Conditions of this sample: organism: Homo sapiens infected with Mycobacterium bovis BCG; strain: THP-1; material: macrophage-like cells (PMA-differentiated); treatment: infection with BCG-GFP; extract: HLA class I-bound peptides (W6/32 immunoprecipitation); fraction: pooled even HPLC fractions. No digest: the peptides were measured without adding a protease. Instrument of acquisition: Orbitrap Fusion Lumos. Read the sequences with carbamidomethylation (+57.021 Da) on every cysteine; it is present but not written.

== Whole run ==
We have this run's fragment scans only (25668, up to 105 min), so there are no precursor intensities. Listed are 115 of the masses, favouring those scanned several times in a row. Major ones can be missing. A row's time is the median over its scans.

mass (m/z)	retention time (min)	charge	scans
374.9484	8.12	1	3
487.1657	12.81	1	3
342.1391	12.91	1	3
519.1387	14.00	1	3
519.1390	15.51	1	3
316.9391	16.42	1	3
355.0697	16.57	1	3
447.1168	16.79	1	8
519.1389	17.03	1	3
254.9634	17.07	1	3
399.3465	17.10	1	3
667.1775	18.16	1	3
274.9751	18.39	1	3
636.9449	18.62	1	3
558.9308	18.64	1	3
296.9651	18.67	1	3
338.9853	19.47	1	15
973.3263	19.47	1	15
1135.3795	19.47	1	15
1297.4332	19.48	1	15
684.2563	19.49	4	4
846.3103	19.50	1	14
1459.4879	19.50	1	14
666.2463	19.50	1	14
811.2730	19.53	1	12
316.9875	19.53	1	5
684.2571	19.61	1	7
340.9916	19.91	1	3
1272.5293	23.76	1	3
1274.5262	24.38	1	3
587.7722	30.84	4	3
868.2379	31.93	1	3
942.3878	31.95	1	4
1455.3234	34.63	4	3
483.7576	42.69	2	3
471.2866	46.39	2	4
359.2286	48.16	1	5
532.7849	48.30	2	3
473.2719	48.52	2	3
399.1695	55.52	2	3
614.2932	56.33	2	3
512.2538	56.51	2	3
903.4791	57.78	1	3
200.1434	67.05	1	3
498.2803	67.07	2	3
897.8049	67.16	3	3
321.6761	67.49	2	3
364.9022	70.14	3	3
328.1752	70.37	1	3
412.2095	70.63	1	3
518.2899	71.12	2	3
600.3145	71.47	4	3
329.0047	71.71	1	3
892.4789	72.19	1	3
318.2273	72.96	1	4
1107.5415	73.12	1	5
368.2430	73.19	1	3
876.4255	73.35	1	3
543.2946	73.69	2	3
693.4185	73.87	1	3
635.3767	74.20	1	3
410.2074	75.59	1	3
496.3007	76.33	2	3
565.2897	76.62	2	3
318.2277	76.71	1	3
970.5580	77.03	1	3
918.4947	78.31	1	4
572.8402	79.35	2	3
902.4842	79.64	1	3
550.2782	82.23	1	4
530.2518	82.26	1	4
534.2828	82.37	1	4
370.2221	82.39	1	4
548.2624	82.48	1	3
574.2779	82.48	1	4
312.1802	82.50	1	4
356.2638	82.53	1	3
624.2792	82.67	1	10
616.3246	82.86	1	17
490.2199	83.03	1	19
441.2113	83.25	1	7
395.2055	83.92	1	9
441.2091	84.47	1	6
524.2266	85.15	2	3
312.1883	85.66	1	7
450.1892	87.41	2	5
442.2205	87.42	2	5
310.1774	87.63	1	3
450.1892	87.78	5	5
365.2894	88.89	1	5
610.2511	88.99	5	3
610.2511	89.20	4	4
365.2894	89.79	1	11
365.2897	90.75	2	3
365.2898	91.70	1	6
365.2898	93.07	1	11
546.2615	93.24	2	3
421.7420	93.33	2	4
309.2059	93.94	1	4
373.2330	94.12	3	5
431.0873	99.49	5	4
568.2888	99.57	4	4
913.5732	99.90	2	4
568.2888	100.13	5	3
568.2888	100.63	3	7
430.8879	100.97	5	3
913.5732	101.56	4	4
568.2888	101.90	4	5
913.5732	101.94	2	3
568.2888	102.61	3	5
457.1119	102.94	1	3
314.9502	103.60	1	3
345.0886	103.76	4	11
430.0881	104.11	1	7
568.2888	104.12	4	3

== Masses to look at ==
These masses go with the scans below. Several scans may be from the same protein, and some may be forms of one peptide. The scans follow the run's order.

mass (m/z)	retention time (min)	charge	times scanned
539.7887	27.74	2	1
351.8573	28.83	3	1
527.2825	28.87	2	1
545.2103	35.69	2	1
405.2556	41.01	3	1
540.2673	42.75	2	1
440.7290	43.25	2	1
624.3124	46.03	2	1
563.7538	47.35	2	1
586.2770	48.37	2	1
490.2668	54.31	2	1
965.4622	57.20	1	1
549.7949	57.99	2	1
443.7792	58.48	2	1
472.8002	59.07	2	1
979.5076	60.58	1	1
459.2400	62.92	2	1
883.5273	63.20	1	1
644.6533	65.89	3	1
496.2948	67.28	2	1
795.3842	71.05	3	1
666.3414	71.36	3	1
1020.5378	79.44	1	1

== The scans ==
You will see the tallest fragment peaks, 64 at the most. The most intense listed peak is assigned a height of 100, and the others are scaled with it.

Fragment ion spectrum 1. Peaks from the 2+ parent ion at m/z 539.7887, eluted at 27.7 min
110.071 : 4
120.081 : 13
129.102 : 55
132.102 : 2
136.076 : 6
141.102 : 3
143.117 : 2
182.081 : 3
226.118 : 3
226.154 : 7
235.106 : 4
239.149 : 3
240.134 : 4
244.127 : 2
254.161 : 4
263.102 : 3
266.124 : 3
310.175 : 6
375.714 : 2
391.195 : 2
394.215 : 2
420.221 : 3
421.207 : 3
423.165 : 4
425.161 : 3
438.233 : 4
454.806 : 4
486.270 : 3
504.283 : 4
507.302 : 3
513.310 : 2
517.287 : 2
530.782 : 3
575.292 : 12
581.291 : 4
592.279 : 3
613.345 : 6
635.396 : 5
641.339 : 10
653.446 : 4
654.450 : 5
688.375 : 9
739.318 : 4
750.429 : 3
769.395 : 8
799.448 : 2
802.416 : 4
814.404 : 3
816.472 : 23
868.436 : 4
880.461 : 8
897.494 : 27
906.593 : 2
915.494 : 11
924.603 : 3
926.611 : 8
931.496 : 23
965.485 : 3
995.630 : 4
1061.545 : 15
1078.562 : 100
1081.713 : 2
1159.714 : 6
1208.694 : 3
Call: FDKLHQKY, high
From: Holliday junction recognition protein (HJURP, Q8NCD3, Homo sapiens)
Fragment matches: y_1 at 182.081, y_2 at 310.175, y_3 at 438.233, y_4 at 575.292, y_5 at 688.375, y_6 at 816.472, y_7 at 931.496, b_2 at 263.102, b_3 at 391.195, b_4 at 504.283, b_5 at 641.339, b_6 at 769.395, b_7 at 897.494, y_3-H2O at 420.221, y_3-NH3 at 421.207, y_6-NH3 at 799.448, b_4-H2O at 486.270, b_4-NH3 2+ at 244.127, b_7-NH3 at 880.461, a_2 at 235.106, a_5 at 613.345, p-H2O 2+ at 530.782, p at 1078.562, internal HQK at 394.215, internal KLHQ at 507.302, imm H at 110.071, imm F at 120.081, imm Y at 136.076

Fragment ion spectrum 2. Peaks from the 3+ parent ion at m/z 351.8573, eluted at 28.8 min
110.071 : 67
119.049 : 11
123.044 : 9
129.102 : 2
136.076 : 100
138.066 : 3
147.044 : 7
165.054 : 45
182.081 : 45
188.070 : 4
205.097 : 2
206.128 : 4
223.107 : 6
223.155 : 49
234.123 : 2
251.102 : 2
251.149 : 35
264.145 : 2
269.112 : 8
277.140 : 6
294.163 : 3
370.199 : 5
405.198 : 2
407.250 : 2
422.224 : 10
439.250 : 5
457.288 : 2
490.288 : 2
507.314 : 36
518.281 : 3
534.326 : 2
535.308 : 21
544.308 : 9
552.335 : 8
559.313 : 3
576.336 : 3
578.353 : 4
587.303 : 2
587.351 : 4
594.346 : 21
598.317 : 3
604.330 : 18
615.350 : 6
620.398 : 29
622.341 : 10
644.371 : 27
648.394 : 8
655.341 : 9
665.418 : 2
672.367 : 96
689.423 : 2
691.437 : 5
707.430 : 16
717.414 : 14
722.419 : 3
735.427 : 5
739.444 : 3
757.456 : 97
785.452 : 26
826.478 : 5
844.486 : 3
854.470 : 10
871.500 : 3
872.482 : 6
Call: HLHRAGLSY, high
From: Zinc finger protein 644 (ZNF644, Q9H582, Homo sapiens)
Fragment matches: y_1 at 182.081, y_2 at 269.112, b_2 at 251.149, b_4 at 544.308, b_5 at 615.350, b_6 at 672.367, b_7 at 785.452, b_8 at 872.482, y_2-H2O at 251.102, b_3-H2O at 370.199, b_4-NH3 2+ at 264.145, b_5-NH3 at 598.317, b_6-NH3 at 655.341, b_8-H2O at 854.470, a_2 at 223.155, a_5 at 587.351, a_6 at 644.371, a_7 at 757.456, a_8 at 844.486, internal LHR at 407.250, internal HRAG at 422.224, imm H at 110.071, imm Y at 136.076

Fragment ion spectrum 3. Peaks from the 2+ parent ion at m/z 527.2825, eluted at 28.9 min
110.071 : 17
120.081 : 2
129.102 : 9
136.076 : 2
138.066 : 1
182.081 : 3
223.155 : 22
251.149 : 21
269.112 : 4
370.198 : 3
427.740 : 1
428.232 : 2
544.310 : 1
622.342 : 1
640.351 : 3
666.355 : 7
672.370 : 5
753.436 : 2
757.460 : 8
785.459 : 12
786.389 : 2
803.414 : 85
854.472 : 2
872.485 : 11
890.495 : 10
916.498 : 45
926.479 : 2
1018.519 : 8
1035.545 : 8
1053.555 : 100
Same neutral mass as scan 2, at another charge and at about the same time. The peaks in common include that scan's b_2, b_4, b_6, b_8, y_1 and y_2.
Call: HLHRAGLSY, high
From: Zinc finger protein 644 (ZNF644, Q9H582, Homo sapiens)
Fragment matches: y_1 at 182.081, y_2 at 269.112, y_6 at 666.355, y_7 at 803.414, y_8 at 916.498, b_2 at 251.149, b_4 at 544.310, b_6 at 672.370, b_8 at 872.485, y_7-NH3 at 786.389, b_3-H2O at 370.198, b_8-H2O at 854.472, b_8-H2O 2+ at 427.740, b_8-NH3 2+ at 428.232, a_2 at 223.155, p at 1053.555, imm H at 110.071, imm Y at 136.076

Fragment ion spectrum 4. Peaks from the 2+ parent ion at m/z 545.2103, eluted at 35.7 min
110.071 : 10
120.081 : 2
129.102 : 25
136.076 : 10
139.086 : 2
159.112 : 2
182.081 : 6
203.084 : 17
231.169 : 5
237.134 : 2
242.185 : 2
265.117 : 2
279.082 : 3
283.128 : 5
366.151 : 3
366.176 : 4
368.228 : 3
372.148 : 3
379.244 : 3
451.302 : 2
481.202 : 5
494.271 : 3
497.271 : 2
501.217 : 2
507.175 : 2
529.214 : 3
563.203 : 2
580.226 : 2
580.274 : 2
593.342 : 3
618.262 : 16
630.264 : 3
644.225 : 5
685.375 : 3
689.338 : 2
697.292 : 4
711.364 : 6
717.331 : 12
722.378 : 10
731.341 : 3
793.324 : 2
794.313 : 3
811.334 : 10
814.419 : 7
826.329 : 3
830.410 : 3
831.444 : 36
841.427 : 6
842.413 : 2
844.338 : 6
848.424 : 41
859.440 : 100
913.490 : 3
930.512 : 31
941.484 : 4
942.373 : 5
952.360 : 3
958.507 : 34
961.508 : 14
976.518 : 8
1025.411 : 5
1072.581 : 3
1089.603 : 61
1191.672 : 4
Call: M(+15.99)MNGGHYTY, fairly high
From: Parkinson disease protein 7 (PARK7, Q99497, Homo sapiens)
Fragment matches: y_1 at 182.081, y_2 at 283.128, y_6 at 697.292, y_7 at 811.334, y_8 at 942.373, b_2 at 279.082, b_6 at 644.225, y_2-H2O at 265.117, y_7-H2O at 793.324, y_7-NH3 at 794.313, b_6-CH4SO at 580.226, b_8-CH4SO at 844.338, imm H at 110.071, imm Y at 136.076
Looks chimeric with: KLHDVEHVL [z=2] - y_2 at 231.169, b_2 at 242.185, y_3 at 368.228, b_3 at 379.244, b_4 at 494.271, y_4 at 497.271, b_5 at 593.342, y_6 at 711.364, b_6 at 722.378, y_7 at 848.424, b_7 at 859.440, b_8 at 958.507, y_8 at 961.508

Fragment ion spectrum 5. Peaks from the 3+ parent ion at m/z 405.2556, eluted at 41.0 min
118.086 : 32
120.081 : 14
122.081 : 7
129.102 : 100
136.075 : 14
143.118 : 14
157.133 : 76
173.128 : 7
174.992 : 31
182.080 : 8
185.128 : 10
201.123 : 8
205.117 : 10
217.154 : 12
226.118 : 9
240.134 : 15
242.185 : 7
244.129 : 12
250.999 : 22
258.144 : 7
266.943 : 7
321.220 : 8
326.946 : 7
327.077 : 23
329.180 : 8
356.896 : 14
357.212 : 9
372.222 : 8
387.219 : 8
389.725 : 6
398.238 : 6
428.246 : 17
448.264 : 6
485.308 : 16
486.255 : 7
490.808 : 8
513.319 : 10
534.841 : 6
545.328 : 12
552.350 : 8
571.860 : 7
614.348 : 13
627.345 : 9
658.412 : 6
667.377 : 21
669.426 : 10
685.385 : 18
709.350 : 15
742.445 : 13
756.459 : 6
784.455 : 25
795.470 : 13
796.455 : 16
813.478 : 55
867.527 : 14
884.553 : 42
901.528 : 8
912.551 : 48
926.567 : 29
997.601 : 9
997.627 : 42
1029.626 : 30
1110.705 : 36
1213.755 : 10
Call: ALKDKIEKAVV, high
From: Endoplasmin (HSP90B1, P14625, Homo sapiens)
Fragment matches: y_1 at 118.086, y_2 at 217.154, y_5 at 545.328, y_6 at 658.412, y_8 at 901.528, y_9 at 1029.626, y_10 2+ at 571.860, b_2 at 185.128, b_4 at 428.246, b_6 at 669.426, b_8 at 926.567, b_9 at 997.601, a_2 at 157.133, p at 1213.755, internal EKA at 329.180, internal LKD at 357.212, internal KDK at 372.222, internal LKDK at 485.308, internal DKIE at 486.255

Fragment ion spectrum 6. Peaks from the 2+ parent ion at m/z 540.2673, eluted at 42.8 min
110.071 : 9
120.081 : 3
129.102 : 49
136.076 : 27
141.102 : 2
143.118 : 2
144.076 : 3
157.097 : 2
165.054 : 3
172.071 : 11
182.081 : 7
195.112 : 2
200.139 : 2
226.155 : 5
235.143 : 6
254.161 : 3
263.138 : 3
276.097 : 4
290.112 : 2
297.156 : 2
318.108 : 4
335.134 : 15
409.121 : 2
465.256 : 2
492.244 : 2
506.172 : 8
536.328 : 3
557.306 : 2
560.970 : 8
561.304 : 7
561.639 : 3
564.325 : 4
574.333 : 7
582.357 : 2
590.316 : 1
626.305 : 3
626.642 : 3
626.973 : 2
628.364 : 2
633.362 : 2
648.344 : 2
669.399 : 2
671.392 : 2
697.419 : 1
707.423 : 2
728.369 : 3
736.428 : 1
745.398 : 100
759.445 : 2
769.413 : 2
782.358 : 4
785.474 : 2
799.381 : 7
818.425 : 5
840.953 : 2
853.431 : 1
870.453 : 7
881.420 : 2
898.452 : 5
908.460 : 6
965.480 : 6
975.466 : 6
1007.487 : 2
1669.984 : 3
Call: NGYPRPNVY, high
From: ICOS ligand (ICOSLG, O75144, Homo sapiens)
Fragment matches: y_1 at 182.081, y_4 at 492.244, y_5 at 648.344, y_6 at 745.398, y_7 at 908.460, y_8 at 965.480, b_2 at 172.071, b_3 at 335.134, b_7 at 799.381, b_8 at 898.452, y_2-H2O at 263.138, y_6-NH3 at 728.369, b_3-NH3 at 318.108, b_7-NH3 at 782.358, b_8-NH3 at 881.420, a_2 at 144.076, a_8 at 870.453, internal PR at 254.161, internal PRPN at 465.256, internal PRPNV at 564.325, imm Y at 136.076

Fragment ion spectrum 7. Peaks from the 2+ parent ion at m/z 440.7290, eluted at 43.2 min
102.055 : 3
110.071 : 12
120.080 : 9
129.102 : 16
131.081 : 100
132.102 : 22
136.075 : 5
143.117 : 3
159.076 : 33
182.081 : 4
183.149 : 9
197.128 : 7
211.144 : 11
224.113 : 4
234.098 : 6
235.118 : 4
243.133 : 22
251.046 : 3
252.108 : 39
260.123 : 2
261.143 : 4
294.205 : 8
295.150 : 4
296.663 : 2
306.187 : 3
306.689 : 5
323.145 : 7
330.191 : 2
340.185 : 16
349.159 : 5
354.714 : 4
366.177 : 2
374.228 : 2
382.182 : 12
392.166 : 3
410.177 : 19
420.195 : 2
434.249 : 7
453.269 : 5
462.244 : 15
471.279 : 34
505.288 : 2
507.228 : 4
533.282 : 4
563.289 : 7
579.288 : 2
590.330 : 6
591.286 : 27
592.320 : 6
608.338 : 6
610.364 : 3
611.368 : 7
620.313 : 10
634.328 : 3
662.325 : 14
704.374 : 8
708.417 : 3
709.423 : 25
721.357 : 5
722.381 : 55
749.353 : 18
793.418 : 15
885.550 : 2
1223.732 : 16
Call: SAGGHPLEL, high
From: DENN domain-containing protein 4B (DENND4B, O75064, Homo sapiens)
Fragment matches: y_1 at 132.102, y_2 at 261.143, y_3 at 374.228, y_4 at 471.279, y_5 at 608.338, y_7 at 722.381, y_8 at 793.418, b_2 at 159.076, b_5 at 410.177, b_6 at 507.228, b_7 at 620.313, b_8 at 749.353, y_2-H2O at 243.133, y_4-H2O at 453.269, y_5-H2O at 590.330, y_7-H2O at 704.374, b_5-H2O at 392.166, b_8-H2O 2+ at 366.177, a_2 at 131.081, a_5 at 382.182, a_7 at 592.320, a_8 at 721.357, internal PL-CO at 183.149, internal PL at 211.144, internal HP at 235.118, internal GGH at 252.108, internal AGGH at 323.145, internal PLE at 340.185, internal GGHP at 349.159, imm E at 102.055, imm H at 110.071

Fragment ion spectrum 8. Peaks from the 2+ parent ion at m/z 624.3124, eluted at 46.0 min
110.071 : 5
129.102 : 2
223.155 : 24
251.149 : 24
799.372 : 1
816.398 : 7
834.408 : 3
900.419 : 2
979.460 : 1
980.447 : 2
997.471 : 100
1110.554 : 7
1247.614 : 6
Call: HLPTFRAQDY, fairly high
From: Sestrin-3 (SESN3, P58005, Homo sapiens)
Fragment matches: y_6 at 799.372, y_7 at 900.419, y_8 at 997.471, y_9 at 1110.554, b_2 at 251.149, y_8-H2O at 979.460, y_8-NH3 at 980.447, a_2 at 223.155, p at 1247.614, imm H at 110.071

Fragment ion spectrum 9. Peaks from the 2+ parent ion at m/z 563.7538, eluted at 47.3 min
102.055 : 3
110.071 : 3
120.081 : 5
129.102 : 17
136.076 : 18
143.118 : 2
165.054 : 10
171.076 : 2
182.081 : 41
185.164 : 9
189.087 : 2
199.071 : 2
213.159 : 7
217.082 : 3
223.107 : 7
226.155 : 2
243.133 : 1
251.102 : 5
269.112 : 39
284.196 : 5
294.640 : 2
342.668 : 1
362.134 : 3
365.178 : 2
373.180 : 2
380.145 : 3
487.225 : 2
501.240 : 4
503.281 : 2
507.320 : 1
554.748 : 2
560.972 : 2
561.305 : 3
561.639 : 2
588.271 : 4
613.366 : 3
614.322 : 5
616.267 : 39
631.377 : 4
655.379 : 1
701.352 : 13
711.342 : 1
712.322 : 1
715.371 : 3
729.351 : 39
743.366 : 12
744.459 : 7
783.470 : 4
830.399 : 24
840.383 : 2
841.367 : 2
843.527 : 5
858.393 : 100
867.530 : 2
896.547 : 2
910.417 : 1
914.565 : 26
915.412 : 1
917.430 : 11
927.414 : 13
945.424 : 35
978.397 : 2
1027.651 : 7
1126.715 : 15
Call: DTRNELESY, high
From: Endoplasmic reticulum chaperone BiP (HSPA5, P11021, Homo sapiens)
Fragment matches: y_1 at 182.081, y_2 at 269.112, y_7 at 910.417, b_2 at 217.082, b_3 at 373.180, b_4 at 487.225, b_5 at 616.267, b_6 at 729.351, b_6 2+ at 365.178, b_7 at 858.393, b_8 at 945.424, y_2-H2O at 251.102, y_3-H2O at 380.145, b_2-H2O at 199.071, b_6-H2O at 711.342, b_6-NH3 at 712.322, b_7-H2O at 840.383, b_7-NH3 at 841.367, b_8-H2O at 927.414, a_2 at 189.087, a_5 at 588.271, a_6 at 701.352, a_7 at 830.399, a_8 at 917.430, p-H2O 2+ at 554.748, internal EL at 243.133, internal TRNE at 501.240, imm E at 102.055, imm Y at 136.076

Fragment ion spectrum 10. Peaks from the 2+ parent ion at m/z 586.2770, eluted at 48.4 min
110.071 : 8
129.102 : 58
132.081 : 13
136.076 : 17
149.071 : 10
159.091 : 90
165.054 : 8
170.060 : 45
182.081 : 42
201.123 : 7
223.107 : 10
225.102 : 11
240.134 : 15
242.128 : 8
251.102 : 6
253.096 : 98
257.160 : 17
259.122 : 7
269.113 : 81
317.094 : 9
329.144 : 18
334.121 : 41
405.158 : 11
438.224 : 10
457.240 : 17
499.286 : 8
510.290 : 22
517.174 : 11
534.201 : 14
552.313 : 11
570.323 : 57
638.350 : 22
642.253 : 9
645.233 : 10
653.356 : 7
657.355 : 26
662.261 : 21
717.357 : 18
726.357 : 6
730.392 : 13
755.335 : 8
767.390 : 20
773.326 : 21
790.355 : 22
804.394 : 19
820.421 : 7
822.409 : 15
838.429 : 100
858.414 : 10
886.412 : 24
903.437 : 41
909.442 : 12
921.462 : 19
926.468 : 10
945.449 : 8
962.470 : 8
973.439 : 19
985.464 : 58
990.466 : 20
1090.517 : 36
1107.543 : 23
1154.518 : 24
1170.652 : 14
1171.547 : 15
Call: WM(+15.99)AEQKISY, high
From: Corepressor interacting with RBPJ 1 (CIR1, Q86X95, Homo sapiens)
Fragment matches: y_1 at 182.081, y_2 at 269.113, y_4 at 510.290, y_5 at 638.350, y_6 at 767.390, y_7 at 838.429, y_8 at 985.464, b_2 at 334.121, b_3 at 405.158, b_4 at 534.201, b_5 at 662.261, b_6 at 790.355, b_7 at 903.437, b_8 at 990.466, y_2-H2O at 251.102, y_7-H2O at 820.421, y_8-CH4SO at 921.462, b_5-NH3 at 645.233, b_6-CH4SO at 726.357, b_6-NH3 at 773.326, b_7-NH3 at 886.412, b_8-CH4SO at 926.468, b_8-NH3 at 973.439, a_8 at 962.470, p at 1171.547, internal IS at 201.123, internal QK at 257.160, internal AEQ at 329.144, internal AEQK at 457.240, internal EQKI at 499.286, imm Y at 136.076, imm W at 159.091

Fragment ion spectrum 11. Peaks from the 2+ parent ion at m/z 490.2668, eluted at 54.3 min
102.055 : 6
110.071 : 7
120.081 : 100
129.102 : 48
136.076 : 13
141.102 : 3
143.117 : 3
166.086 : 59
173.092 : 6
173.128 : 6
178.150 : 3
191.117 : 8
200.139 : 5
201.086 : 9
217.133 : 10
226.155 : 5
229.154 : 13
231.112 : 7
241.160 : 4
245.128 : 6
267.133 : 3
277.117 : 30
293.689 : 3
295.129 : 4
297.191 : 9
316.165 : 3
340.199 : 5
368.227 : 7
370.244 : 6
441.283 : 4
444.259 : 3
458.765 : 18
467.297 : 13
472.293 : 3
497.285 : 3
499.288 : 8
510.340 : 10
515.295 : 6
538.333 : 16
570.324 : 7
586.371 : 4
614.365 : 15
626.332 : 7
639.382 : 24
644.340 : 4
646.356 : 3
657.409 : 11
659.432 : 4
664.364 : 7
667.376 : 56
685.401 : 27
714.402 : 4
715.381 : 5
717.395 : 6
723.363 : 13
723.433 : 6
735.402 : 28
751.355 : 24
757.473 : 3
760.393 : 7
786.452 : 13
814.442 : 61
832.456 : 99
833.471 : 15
Call: FPAKAVAEF, high
From: Transcription factor AP-2-alpha (TFAP2A, P05549, Homo sapiens)
Fragment matches: y_1 at 166.086, y_2 at 295.129, y_6 at 664.364, y_7 at 735.402, y_8 at 832.456, b_2 at 245.128, b_3 at 316.165, b_4 at 444.259, b_5 at 515.295, b_6 at 614.365, b_7 at 685.401, b_8 at 814.442, y_2-H2O at 277.117, y_6-H2O at 646.356, y_7-H2O at 717.395, b_5-H2O at 497.285, a_2 at 217.133, a_6 at 586.371, a_7 at 657.409, a_8 at 786.452, internal AE-CO at 173.092, internal AK at 200.139, internal AE at 201.086, internal PAK at 297.191, internal PAKA at 368.227, internal AKAV at 370.244, internal PAKAV at 467.297, internal PAKAVA at 538.333, imm E at 102.055, imm F at 120.081

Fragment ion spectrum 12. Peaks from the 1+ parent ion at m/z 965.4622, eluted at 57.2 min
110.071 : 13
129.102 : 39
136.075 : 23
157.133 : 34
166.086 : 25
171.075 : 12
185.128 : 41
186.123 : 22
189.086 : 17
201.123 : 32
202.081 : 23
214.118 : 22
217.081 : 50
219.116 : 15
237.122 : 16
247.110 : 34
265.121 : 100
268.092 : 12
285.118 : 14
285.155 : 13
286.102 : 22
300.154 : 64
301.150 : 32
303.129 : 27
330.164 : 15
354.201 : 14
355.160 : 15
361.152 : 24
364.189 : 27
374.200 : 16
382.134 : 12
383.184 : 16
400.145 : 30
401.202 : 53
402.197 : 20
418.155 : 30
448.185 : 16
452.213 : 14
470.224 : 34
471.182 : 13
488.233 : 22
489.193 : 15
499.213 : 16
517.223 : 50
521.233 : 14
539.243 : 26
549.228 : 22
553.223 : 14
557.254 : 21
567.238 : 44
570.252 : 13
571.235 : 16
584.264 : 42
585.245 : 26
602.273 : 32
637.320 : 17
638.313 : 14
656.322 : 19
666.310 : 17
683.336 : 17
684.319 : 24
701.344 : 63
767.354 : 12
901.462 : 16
Call: ALDTSNVM(+15.99)V, high
From: Inverted formin-2 (INF2, Q27J81, Homo sapiens)
Fragment matches: y_2 at 265.121, y_3 at 364.189, y_6 at 666.310, b_2 at 185.128, b_3 at 300.154, b_4 at 401.202, b_5 at 488.233, b_6 at 602.273, b_7 at 701.344, y_2-CH4SO at 201.123, y_2-H2O at 247.110, b_5-H2O at 470.224, b_6-H2O at 584.264, b_6-NH3 at 585.245, b_7-H2O at 683.336, b_7-NH3 at 684.319, a_2 at 157.133, p-CH4SO at 901.462, internal TSN-H2O at 285.118, internal SNV at 301.150, internal TSN at 303.129, internal LDT at 330.164, internal NVM(+15.99) at 361.152, internal TSNV at 402.197, internal DTSN at 418.155, internal SNVM(+15.99) at 448.185

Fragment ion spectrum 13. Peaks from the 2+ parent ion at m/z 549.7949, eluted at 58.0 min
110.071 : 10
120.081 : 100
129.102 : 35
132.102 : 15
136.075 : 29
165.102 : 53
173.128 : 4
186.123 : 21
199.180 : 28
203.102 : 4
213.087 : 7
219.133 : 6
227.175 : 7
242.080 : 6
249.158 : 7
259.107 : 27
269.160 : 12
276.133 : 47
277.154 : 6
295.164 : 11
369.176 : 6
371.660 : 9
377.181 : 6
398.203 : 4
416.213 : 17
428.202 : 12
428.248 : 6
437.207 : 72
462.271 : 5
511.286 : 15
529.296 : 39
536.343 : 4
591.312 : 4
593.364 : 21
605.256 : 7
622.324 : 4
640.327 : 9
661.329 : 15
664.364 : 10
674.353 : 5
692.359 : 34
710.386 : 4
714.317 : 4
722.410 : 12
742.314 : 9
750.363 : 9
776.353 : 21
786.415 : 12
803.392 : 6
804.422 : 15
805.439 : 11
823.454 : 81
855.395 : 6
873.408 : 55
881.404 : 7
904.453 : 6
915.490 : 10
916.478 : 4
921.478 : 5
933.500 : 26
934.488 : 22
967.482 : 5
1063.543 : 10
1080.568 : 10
Call: FQTEGKLYL, high
From: Ribosomal protein S6 kinase alpha-1 (RPS6KA1, Q15418, Homo sapiens) (or a close relative)
Fragment matches: y_1 at 132.102, y_2 at 295.164, y_4 at 536.343, y_5 at 593.364, y_6 at 722.410, y_7 at 823.454, b_2 at 276.133, b_3 at 377.181, b_7 at 804.422, b_8 at 967.482, y_2-H2O at 277.154, y_7-H2O at 805.439, y_8-H2O at 933.500, y_8-NH3 at 934.488, b_2-NH3 at 259.107, b_7-H2O at 786.415, internal GK at 186.123, internal TEGK at 416.213, internal EGKL at 428.248, internal GKLY at 462.271, imm F at 120.081, imm Y at 136.075

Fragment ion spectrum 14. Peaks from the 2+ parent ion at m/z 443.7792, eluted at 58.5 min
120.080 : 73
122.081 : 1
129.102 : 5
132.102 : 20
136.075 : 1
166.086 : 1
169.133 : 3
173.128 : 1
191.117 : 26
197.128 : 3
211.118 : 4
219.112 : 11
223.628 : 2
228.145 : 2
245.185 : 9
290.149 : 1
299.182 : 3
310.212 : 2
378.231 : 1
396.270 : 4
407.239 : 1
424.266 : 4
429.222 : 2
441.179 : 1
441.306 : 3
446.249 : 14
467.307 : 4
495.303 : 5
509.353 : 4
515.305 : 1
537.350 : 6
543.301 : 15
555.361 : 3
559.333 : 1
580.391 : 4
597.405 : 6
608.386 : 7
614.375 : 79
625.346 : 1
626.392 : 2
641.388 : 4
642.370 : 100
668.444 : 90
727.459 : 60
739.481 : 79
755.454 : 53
Call: FAARPVLL, high
From: Phosphoinositide 3-kinase regulatory subunit 5 (PIK3R5, Q8WYR1, Homo sapiens)
Fragment matches: y_1 at 132.102, y_2 at 245.185, y_4 at 441.306, y_5 at 597.405, y_6 at 668.444, y_7 at 739.481, b_2 at 219.112, b_3 at 290.149, b_4 at 446.249, b_4 2+ at 223.628, b_5 at 543.301, b_6 at 642.370, b_7 at 755.454, b_7 2+ at 378.231, b_4-NH3 at 429.222, b_6-NH3 at 625.346, a_2 at 191.117, a_5 at 515.305, a_6 at 614.375, a_7 at 727.459, internal PV-CO at 169.133, internal PV at 197.128, internal AR at 228.145, internal AAR at 299.182, internal PVL at 310.212, internal ARPV at 424.266, imm F at 120.080

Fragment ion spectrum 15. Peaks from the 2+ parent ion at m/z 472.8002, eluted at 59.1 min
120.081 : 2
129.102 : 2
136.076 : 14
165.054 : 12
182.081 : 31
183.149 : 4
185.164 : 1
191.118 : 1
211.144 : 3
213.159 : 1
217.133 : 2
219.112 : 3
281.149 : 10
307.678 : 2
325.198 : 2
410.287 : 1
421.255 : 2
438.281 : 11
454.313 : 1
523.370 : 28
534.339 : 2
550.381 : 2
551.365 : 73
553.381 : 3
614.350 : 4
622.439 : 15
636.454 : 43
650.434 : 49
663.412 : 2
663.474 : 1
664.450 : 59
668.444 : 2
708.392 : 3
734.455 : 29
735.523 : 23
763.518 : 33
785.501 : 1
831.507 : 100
Call: LPARIIVY, high
From: Piwi-like protein 4 (PIWIL4, Q7Z3Z4, Homo sapiens)
Fragment matches: y_1 at 182.081, y_2 at 281.149, y_5 at 663.412, y_6 at 734.455, y_7 at 831.507, b_2 at 211.144, b_4 at 438.281, b_5 at 551.365, b_6 at 664.450, b_7 at 763.518, b_4-NH3 at 421.255, b_5-NH3 at 534.339, a_2 at 183.149, a_4 at 410.287, a_5 at 523.370, a_6 at 636.454, a_7 at 735.523, internal IV-CO at 185.164, internal IV at 213.159, internal PAR at 325.198, internal ARII at 454.313, internal PARIIV at 650.434, imm Y at 136.076

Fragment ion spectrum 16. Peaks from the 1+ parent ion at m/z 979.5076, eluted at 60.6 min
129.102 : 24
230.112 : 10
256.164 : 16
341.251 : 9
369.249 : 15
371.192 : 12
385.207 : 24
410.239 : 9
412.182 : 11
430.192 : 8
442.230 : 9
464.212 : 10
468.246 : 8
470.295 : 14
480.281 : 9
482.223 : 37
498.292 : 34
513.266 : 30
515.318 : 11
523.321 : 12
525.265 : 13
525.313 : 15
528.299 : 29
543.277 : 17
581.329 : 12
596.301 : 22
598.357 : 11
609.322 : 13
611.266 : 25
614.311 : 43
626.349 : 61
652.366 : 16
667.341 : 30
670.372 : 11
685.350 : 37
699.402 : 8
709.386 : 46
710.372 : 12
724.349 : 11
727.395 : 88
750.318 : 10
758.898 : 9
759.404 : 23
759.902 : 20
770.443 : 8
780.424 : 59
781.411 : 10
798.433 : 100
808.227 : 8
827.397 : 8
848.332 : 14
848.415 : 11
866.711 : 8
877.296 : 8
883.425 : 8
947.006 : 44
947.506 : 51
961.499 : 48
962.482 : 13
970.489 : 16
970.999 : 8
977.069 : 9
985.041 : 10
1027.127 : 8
Call: IAALEQTAY, high
From: Protein ARV1 (ARV1, Q9H2C2, Homo sapiens)
Fragment matches: y_4 at 482.223, y_5 at 611.266, y_6 at 724.349, b_3 at 256.164, b_4 at 369.249, b_5 at 498.292, b_6 at 626.349, b_7 at 727.395, b_8 at 798.433, y_4-H2O at 464.212, y_8-H2O at 848.415, b_5-H2O at 480.281, b_6-NH3 at 609.322, b_7-H2O at 709.386, b_7-NH3 at 710.372, b_8-H2O at 780.424, b_8-NH3 at 781.411, a_4 at 341.251, a_5 at 470.295, a_6 at 598.357, a_7 at 699.402, a_8 at 770.443, p-H2O at 961.499, p-NH3 at 962.482, internal QT at 230.112, internal LEQ at 371.192, internal AALE at 385.207, internal EQTA at 430.192, internal ALEQ at 442.230

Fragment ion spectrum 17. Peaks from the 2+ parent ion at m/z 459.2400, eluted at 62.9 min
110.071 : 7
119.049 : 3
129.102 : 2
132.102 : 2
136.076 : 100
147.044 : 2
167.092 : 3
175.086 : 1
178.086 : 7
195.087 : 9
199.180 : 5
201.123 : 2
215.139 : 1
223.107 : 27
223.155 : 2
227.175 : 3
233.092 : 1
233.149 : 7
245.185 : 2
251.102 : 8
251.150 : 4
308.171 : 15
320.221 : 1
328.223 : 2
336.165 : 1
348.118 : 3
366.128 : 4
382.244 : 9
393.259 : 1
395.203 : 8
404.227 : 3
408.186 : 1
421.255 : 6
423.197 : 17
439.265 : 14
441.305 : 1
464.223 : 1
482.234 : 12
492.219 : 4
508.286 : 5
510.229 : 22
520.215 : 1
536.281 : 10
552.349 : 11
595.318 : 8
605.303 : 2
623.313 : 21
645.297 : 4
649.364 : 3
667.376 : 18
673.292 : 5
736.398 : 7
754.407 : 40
Call: YSDIGHLL, high
From: Sestrin-3 (SESN3, P58005, Homo sapiens)
Fragment matches: y_1 at 132.102, y_2 at 245.185, y_3 at 382.244, y_4 at 439.265, y_5 at 552.349, y_6 at 667.376, y_7 at 754.407, b_2 at 251.102, b_3 at 366.128, b_6 at 673.292, y_2-H2O at 227.175, y_4-H2O at 421.255, y_6-H2O at 649.364, y_7-H2O at 736.398, b_2-H2O at 233.092, b_3-H2O at 348.118, a_2 at 223.107, a_6 at 645.297, internal GH-CO at 167.092, internal GH at 195.087, internal HL-CO at 223.155, internal HL at 251.150, internal IGH at 308.171, internal DIGH at 423.197, imm H at 110.071, imm Y at 136.076

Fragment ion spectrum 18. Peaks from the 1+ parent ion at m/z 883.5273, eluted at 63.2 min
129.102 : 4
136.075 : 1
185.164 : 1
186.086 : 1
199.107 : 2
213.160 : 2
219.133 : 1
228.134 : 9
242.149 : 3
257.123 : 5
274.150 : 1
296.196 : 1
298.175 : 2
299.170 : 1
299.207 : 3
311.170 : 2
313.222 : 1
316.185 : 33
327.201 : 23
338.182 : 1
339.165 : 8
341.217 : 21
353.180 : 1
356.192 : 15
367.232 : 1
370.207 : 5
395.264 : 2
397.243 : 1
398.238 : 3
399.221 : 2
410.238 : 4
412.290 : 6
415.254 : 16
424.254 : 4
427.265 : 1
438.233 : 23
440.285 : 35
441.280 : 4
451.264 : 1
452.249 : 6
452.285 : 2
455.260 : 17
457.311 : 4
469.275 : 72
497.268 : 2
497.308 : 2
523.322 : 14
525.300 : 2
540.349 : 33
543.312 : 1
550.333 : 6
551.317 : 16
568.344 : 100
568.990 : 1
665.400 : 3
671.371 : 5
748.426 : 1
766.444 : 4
Call: VLQGAVPTV, high
From: Zinc finger MYM-type protein 4 (ZMYM4, Q5VZL5, Homo sapiens)
Fragment matches: y_2 at 219.133, y_3 at 316.185, y_4 at 415.254, y_6 at 543.312, y_7 at 671.371, b_2 at 213.160, b_3 at 341.217, b_4 at 398.238, b_5 at 469.275, b_6 at 568.344, b_7 at 665.400, b_8 at 766.444, y_3-H2O at 298.175, y_4-H2O at 397.243, y_6-H2O at 525.300, b_5-H2O at 451.264, b_5-NH3 at 452.249, b_6-H2O at 550.333, b_6-NH3 at 551.317, b_8-H2O at 748.426, a_2 at 185.164, a_3 at 313.222, a_5 at 441.280, a_6 at 540.349, internal QG at 186.086, internal PT at 199.107, internal GAV at 228.134, internal LQ at 242.149, internal QGA at 257.123, internal LQG at 299.170, internal QGAV at 356.192, internal LQGA at 370.207

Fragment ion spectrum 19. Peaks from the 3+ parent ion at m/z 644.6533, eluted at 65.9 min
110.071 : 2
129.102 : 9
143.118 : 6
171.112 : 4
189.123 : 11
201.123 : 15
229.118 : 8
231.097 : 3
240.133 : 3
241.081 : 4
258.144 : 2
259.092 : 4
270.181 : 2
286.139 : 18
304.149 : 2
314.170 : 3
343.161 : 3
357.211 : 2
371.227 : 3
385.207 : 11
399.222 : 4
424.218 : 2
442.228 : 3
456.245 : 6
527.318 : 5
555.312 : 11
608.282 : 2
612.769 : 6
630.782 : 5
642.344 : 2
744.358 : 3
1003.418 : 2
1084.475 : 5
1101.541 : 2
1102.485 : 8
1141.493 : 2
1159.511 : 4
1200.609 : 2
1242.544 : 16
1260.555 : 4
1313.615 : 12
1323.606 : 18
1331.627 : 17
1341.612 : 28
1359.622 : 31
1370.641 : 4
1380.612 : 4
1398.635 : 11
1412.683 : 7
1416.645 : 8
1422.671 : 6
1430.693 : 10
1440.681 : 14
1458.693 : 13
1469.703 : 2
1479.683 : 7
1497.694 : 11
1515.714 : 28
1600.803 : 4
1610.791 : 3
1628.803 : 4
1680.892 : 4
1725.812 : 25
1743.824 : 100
Call: EEEDKKEDVGTVVGIDLG, high
From: Endoplasmic reticulum chaperone BiP (HSPA5, P11021, Homo sapiens)
Fragment matches: y_2 at 189.123, y_3 at 304.149, b_2 at 259.092, b_8 at 1003.418, b_9 at 1102.485, b_10 at 1159.511, b_11 at 1260.555, b_11 2+ at 630.782, b_12 at 1359.622, b_13 at 1458.693, b_14 at 1515.714, b_15 at 1628.803, b_16 at 1743.824, y_2-H2O at 171.112, y_3-H2O at 286.139, y_4-H2O at 399.222, y_5-H2O at 456.245, y_6-H2O at 555.312, y_13-H2O 2+ at 642.344, b_2-H2O at 241.081, b_9-H2O at 1084.475, b_10-H2O at 1141.493, b_11-H2O at 1242.544, b_12-H2O at 1341.612, b_13-H2O at 1440.681, b_14-H2O at 1497.694, b_15-H2O at 1610.791, b_16-H2O at 1725.812, a_2 at 231.097, a_12 at 1331.627, a_13 at 1430.693, a_15 at 1600.803, internal TV at 201.123, internal ID at 229.118, internal KE-H2O at 240.133, internal KE at 258.144, internal VGI at 270.181, internal VGTV at 357.211, internal VGID at 385.207

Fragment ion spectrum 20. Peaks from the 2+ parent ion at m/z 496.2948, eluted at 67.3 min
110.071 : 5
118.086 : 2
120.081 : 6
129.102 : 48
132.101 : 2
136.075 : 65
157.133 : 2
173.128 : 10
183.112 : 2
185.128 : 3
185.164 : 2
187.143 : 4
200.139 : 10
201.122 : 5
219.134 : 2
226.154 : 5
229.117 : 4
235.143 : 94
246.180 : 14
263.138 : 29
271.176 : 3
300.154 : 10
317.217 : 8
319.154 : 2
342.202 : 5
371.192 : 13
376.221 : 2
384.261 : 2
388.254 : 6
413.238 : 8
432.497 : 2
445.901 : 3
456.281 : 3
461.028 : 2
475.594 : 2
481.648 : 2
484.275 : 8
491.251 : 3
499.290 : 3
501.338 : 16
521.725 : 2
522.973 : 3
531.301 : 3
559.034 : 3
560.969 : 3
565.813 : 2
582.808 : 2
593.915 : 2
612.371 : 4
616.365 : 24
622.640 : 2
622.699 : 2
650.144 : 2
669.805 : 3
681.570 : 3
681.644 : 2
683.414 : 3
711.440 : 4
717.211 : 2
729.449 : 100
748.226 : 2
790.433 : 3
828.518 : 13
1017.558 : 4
Call: YVLDLAAKV, high
From: ATP-citrate synthase (ACLY, P53396, Homo sapiens)
Fragment matches: y_1 at 118.086, y_2 at 246.180, y_3 at 317.217, y_4 at 388.254, y_5 at 501.338, y_6 at 616.365, y_7 at 729.449, y_8 at 828.518, b_2 at 263.138, b_3 at 376.221, b_4 at 491.251, y_7-H2O at 711.440, a_2 at 235.143, internal LA-CO at 157.133, internal LA at 185.128, internal AK at 200.139, internal LD-CO at 201.122, internal LD at 229.117, internal AAK at 271.176, internal DLA at 300.154, internal LDL at 342.202, internal DLAA at 371.192, internal LAAK at 384.261, internal LDLA at 413.238, imm Y at 136.075

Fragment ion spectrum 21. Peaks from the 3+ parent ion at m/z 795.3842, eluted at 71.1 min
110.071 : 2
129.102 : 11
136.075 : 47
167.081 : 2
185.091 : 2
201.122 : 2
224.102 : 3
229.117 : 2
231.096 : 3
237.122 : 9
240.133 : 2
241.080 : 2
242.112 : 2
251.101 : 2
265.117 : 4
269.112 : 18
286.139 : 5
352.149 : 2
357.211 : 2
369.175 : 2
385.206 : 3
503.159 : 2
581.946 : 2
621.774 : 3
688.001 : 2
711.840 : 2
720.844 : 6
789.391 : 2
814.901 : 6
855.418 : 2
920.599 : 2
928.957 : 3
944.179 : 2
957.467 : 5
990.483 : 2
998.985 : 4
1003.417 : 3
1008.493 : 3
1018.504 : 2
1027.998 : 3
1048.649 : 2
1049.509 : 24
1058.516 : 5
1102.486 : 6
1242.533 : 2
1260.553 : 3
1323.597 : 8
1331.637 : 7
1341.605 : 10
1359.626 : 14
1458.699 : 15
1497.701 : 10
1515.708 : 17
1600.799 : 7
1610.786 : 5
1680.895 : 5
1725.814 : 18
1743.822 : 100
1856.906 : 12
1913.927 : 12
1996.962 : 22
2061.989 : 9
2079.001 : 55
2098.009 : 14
Compared with scan 19, this peptide measures about 452.19 Da heavier. Shared peaks include that scan's b_8, b_9, b_11, b_12, b_13, b_14 and b_16.
Call: EEEDKKEDVGTVVGIDLGTTYS, high
From: Endoplasmic reticulum chaperone BiP (HSPA5, P11021, Homo sapiens)
Fragment matches: y_2 at 269.112, b_4 at 503.159, b_8 at 1003.417, b_9 at 1102.486, b_11 at 1260.553, b_12 at 1359.626, b_13 at 1458.699, b_14 at 1515.708, b_15 2+ at 814.901, b_16 at 1743.822, b_17 at 1856.906, b_17 2+ at 928.957, b_18 at 1913.927, b_18 2+ at 957.467, b_20 2+ at 1058.516, y_2-H2O at 251.101, y_3-H2O at 352.149, y_19-NH3 2+ at 990.483, b_2-H2O at 241.080, b_11-H2O at 1242.533, b_11-H2O 2+ at 621.774, b_12-H2O at 1341.605, b_13-H2O 2+ at 720.844, b_14-H2O at 1497.701, b_15-H2O at 1610.786, b_16-H2O at 1725.814, b_19-H2O at 1996.962, b_19-H2O 2+ at 998.985, b_20-H2O at 2098.009, b_20-H2O 2+ at 1049.509, a_2 at 231.096, internal TV at 201.122, internal ID at 229.117, internal TY-CO at 237.122, internal TY at 265.117, internal GID at 286.139, internal VGTV at 357.211, internal VGID at 385.206, imm Y at 136.075

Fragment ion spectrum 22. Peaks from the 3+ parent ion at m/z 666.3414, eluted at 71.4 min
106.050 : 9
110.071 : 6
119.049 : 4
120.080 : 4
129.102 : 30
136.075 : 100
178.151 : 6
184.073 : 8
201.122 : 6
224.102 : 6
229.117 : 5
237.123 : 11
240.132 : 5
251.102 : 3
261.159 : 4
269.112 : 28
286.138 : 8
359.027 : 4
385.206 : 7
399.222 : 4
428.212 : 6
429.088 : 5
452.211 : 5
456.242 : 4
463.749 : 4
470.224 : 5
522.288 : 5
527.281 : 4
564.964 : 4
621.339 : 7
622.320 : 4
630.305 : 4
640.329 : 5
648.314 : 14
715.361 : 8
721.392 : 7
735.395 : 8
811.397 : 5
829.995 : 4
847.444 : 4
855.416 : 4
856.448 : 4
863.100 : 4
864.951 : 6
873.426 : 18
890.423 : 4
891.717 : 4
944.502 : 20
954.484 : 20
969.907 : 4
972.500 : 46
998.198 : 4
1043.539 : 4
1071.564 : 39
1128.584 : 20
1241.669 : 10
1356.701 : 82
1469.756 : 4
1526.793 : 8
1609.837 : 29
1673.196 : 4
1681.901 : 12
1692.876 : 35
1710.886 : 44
Against scan 21, this peptide measures about 387.13 Da lighter. Shared peaks include that scan's y_2. Moved by the same mass: scan 21's b_9 to 715.361 (b_6 here), b_11 to 873.426 (b_8 here), b_12 to 972.500 (b_9 here), b_13 to 1071.564 (b_10 here), b_14 to 1128.584 (b_11 here).
Call: DKKEDVGTVVGIDLGTTYS, high
From: Endoplasmic reticulum chaperone BiP (HSPA5, P11021, Homo sapiens)
Fragment matches: y_1 at 106.050, y_2 at 269.112, b_6 at 715.361, b_8 at 873.426, b_9 at 972.500, b_10 at 1071.564, b_11 at 1128.584, b_12 at 1241.669, b_12 2+ at 621.339, b_13 at 1356.701, b_14 2+ at 735.395, b_15 at 1526.793, b_17 2+ at 864.951, y_2-H2O at 251.102, b_8-H2O at 855.416, b_8-H2O 2+ at 428.212, b_9-H2O at 954.484, b_10-H2O 2+ at 527.281, b_16-H2O at 1609.837, b_17-H2O at 1710.886, b_17-NH3 2+ at 856.448, a_9 at 944.502, internal TV at 201.122, internal ID at 229.117, internal GID at 286.138, internal VGID at 385.206, internal GIDL at 399.222, imm Y at 136.075

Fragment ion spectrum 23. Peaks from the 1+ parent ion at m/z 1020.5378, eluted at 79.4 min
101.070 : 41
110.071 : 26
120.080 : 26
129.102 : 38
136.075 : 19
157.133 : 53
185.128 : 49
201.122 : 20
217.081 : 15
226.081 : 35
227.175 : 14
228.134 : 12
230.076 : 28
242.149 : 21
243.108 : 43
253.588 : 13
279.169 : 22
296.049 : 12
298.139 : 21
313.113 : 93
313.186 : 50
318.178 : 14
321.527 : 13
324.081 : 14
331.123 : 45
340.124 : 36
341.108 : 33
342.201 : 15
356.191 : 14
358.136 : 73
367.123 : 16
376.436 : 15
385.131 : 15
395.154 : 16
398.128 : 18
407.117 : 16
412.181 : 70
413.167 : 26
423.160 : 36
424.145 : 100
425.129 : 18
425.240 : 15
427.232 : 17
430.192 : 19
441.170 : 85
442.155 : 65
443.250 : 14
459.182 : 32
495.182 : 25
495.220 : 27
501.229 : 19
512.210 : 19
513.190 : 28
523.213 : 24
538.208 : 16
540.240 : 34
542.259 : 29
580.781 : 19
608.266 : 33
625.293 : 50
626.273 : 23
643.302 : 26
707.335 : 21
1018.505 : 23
Call: ALQNDTVFL, fairly high
From: ICOS ligand (ICOSLG, O75144, Homo sapiens)
Fragment matches: y_2 at 279.169, b_2 at 185.128, b_3 at 313.186, b_4 at 427.232, b_5 at 542.259, b_6 at 643.302, b_6-H2O at 625.293, b_6-NH3 at 626.273, a_2 at 157.133, imm Q at 101.070, imm F at 120.080

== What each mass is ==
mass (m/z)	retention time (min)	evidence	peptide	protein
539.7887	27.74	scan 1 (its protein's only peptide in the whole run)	FDKLHQKY	HJURP (rests on one peptide)
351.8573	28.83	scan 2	HLHRAGLSY	ZNF644
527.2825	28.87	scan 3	HLHRAGLSY	ZNF644
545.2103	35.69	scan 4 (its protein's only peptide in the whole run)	M(+15.99)MNGGHYTY	PARK7 (rests on one peptide)
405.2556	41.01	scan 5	ALKDKIEKAVV	HSP90B1
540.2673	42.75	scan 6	NGYPRPNVY	ICOSLG
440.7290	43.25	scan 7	SAGGHPLEL	DENND4B
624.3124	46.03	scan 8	HLPTFRAQDY	SESN3
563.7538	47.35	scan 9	DTRNELESY	HSPA5
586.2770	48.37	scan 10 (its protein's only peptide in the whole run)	WM(+15.99)AEQKISY	CIR1 (rests on one peptide)
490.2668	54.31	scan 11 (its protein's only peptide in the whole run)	FPAKAVAEF	TFAP2A (rests on one peptide)
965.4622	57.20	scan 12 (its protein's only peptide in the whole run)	ALDTSNVM(+15.99)V	INF2 (rests on one peptide)
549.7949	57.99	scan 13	FQTEGKLYL	RPS6KA1 (or a close relative)
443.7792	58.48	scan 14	FAARPVLL	PIK3R5
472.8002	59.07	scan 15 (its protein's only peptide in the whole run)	LPARIIVY	PIWIL4 (rests on one peptide)
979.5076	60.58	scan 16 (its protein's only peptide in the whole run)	IAALEQTAY	ARV1 (rests on one peptide)
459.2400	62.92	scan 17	YSDIGHLL	SESN3
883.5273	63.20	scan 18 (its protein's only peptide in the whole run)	VLQGAVPTV	ZMYM4 (rests on one peptide)
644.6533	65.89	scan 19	EEEDKKEDVGTVVGIDLG	HSPA5
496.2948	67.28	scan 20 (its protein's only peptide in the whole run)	YVLDLAAKV	ACLY (rests on one peptide)
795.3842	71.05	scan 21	EEEDKKEDVGTVVGIDLGTTYS	HSPA5
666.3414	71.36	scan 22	DKKEDVGTVVGIDLGTTYS	HSPA5
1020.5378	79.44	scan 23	ALQNDTVFL	ICOSLG

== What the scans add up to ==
- Scans 6 and 23: 2 peptides of ICOS ligand (ICOSLG, O75144, Homo sapiens). These scans cover residues 162-170 and 183-191 of its 302 residues.
- Scans 8 and 17: 2 peptides of Sestrin-3 (SESN3, P58005, Homo sapiens). These scans cover residues 345-354 and 368-375 of its 492 residues.
- Scans 9, 19, 21 and 22: 4 peptides of Endoplasmic reticulum chaperone BiP (HSPA5, P11021, Homo sapiens). These scans cover residues 19-40 and 560-568 of its 654 residues.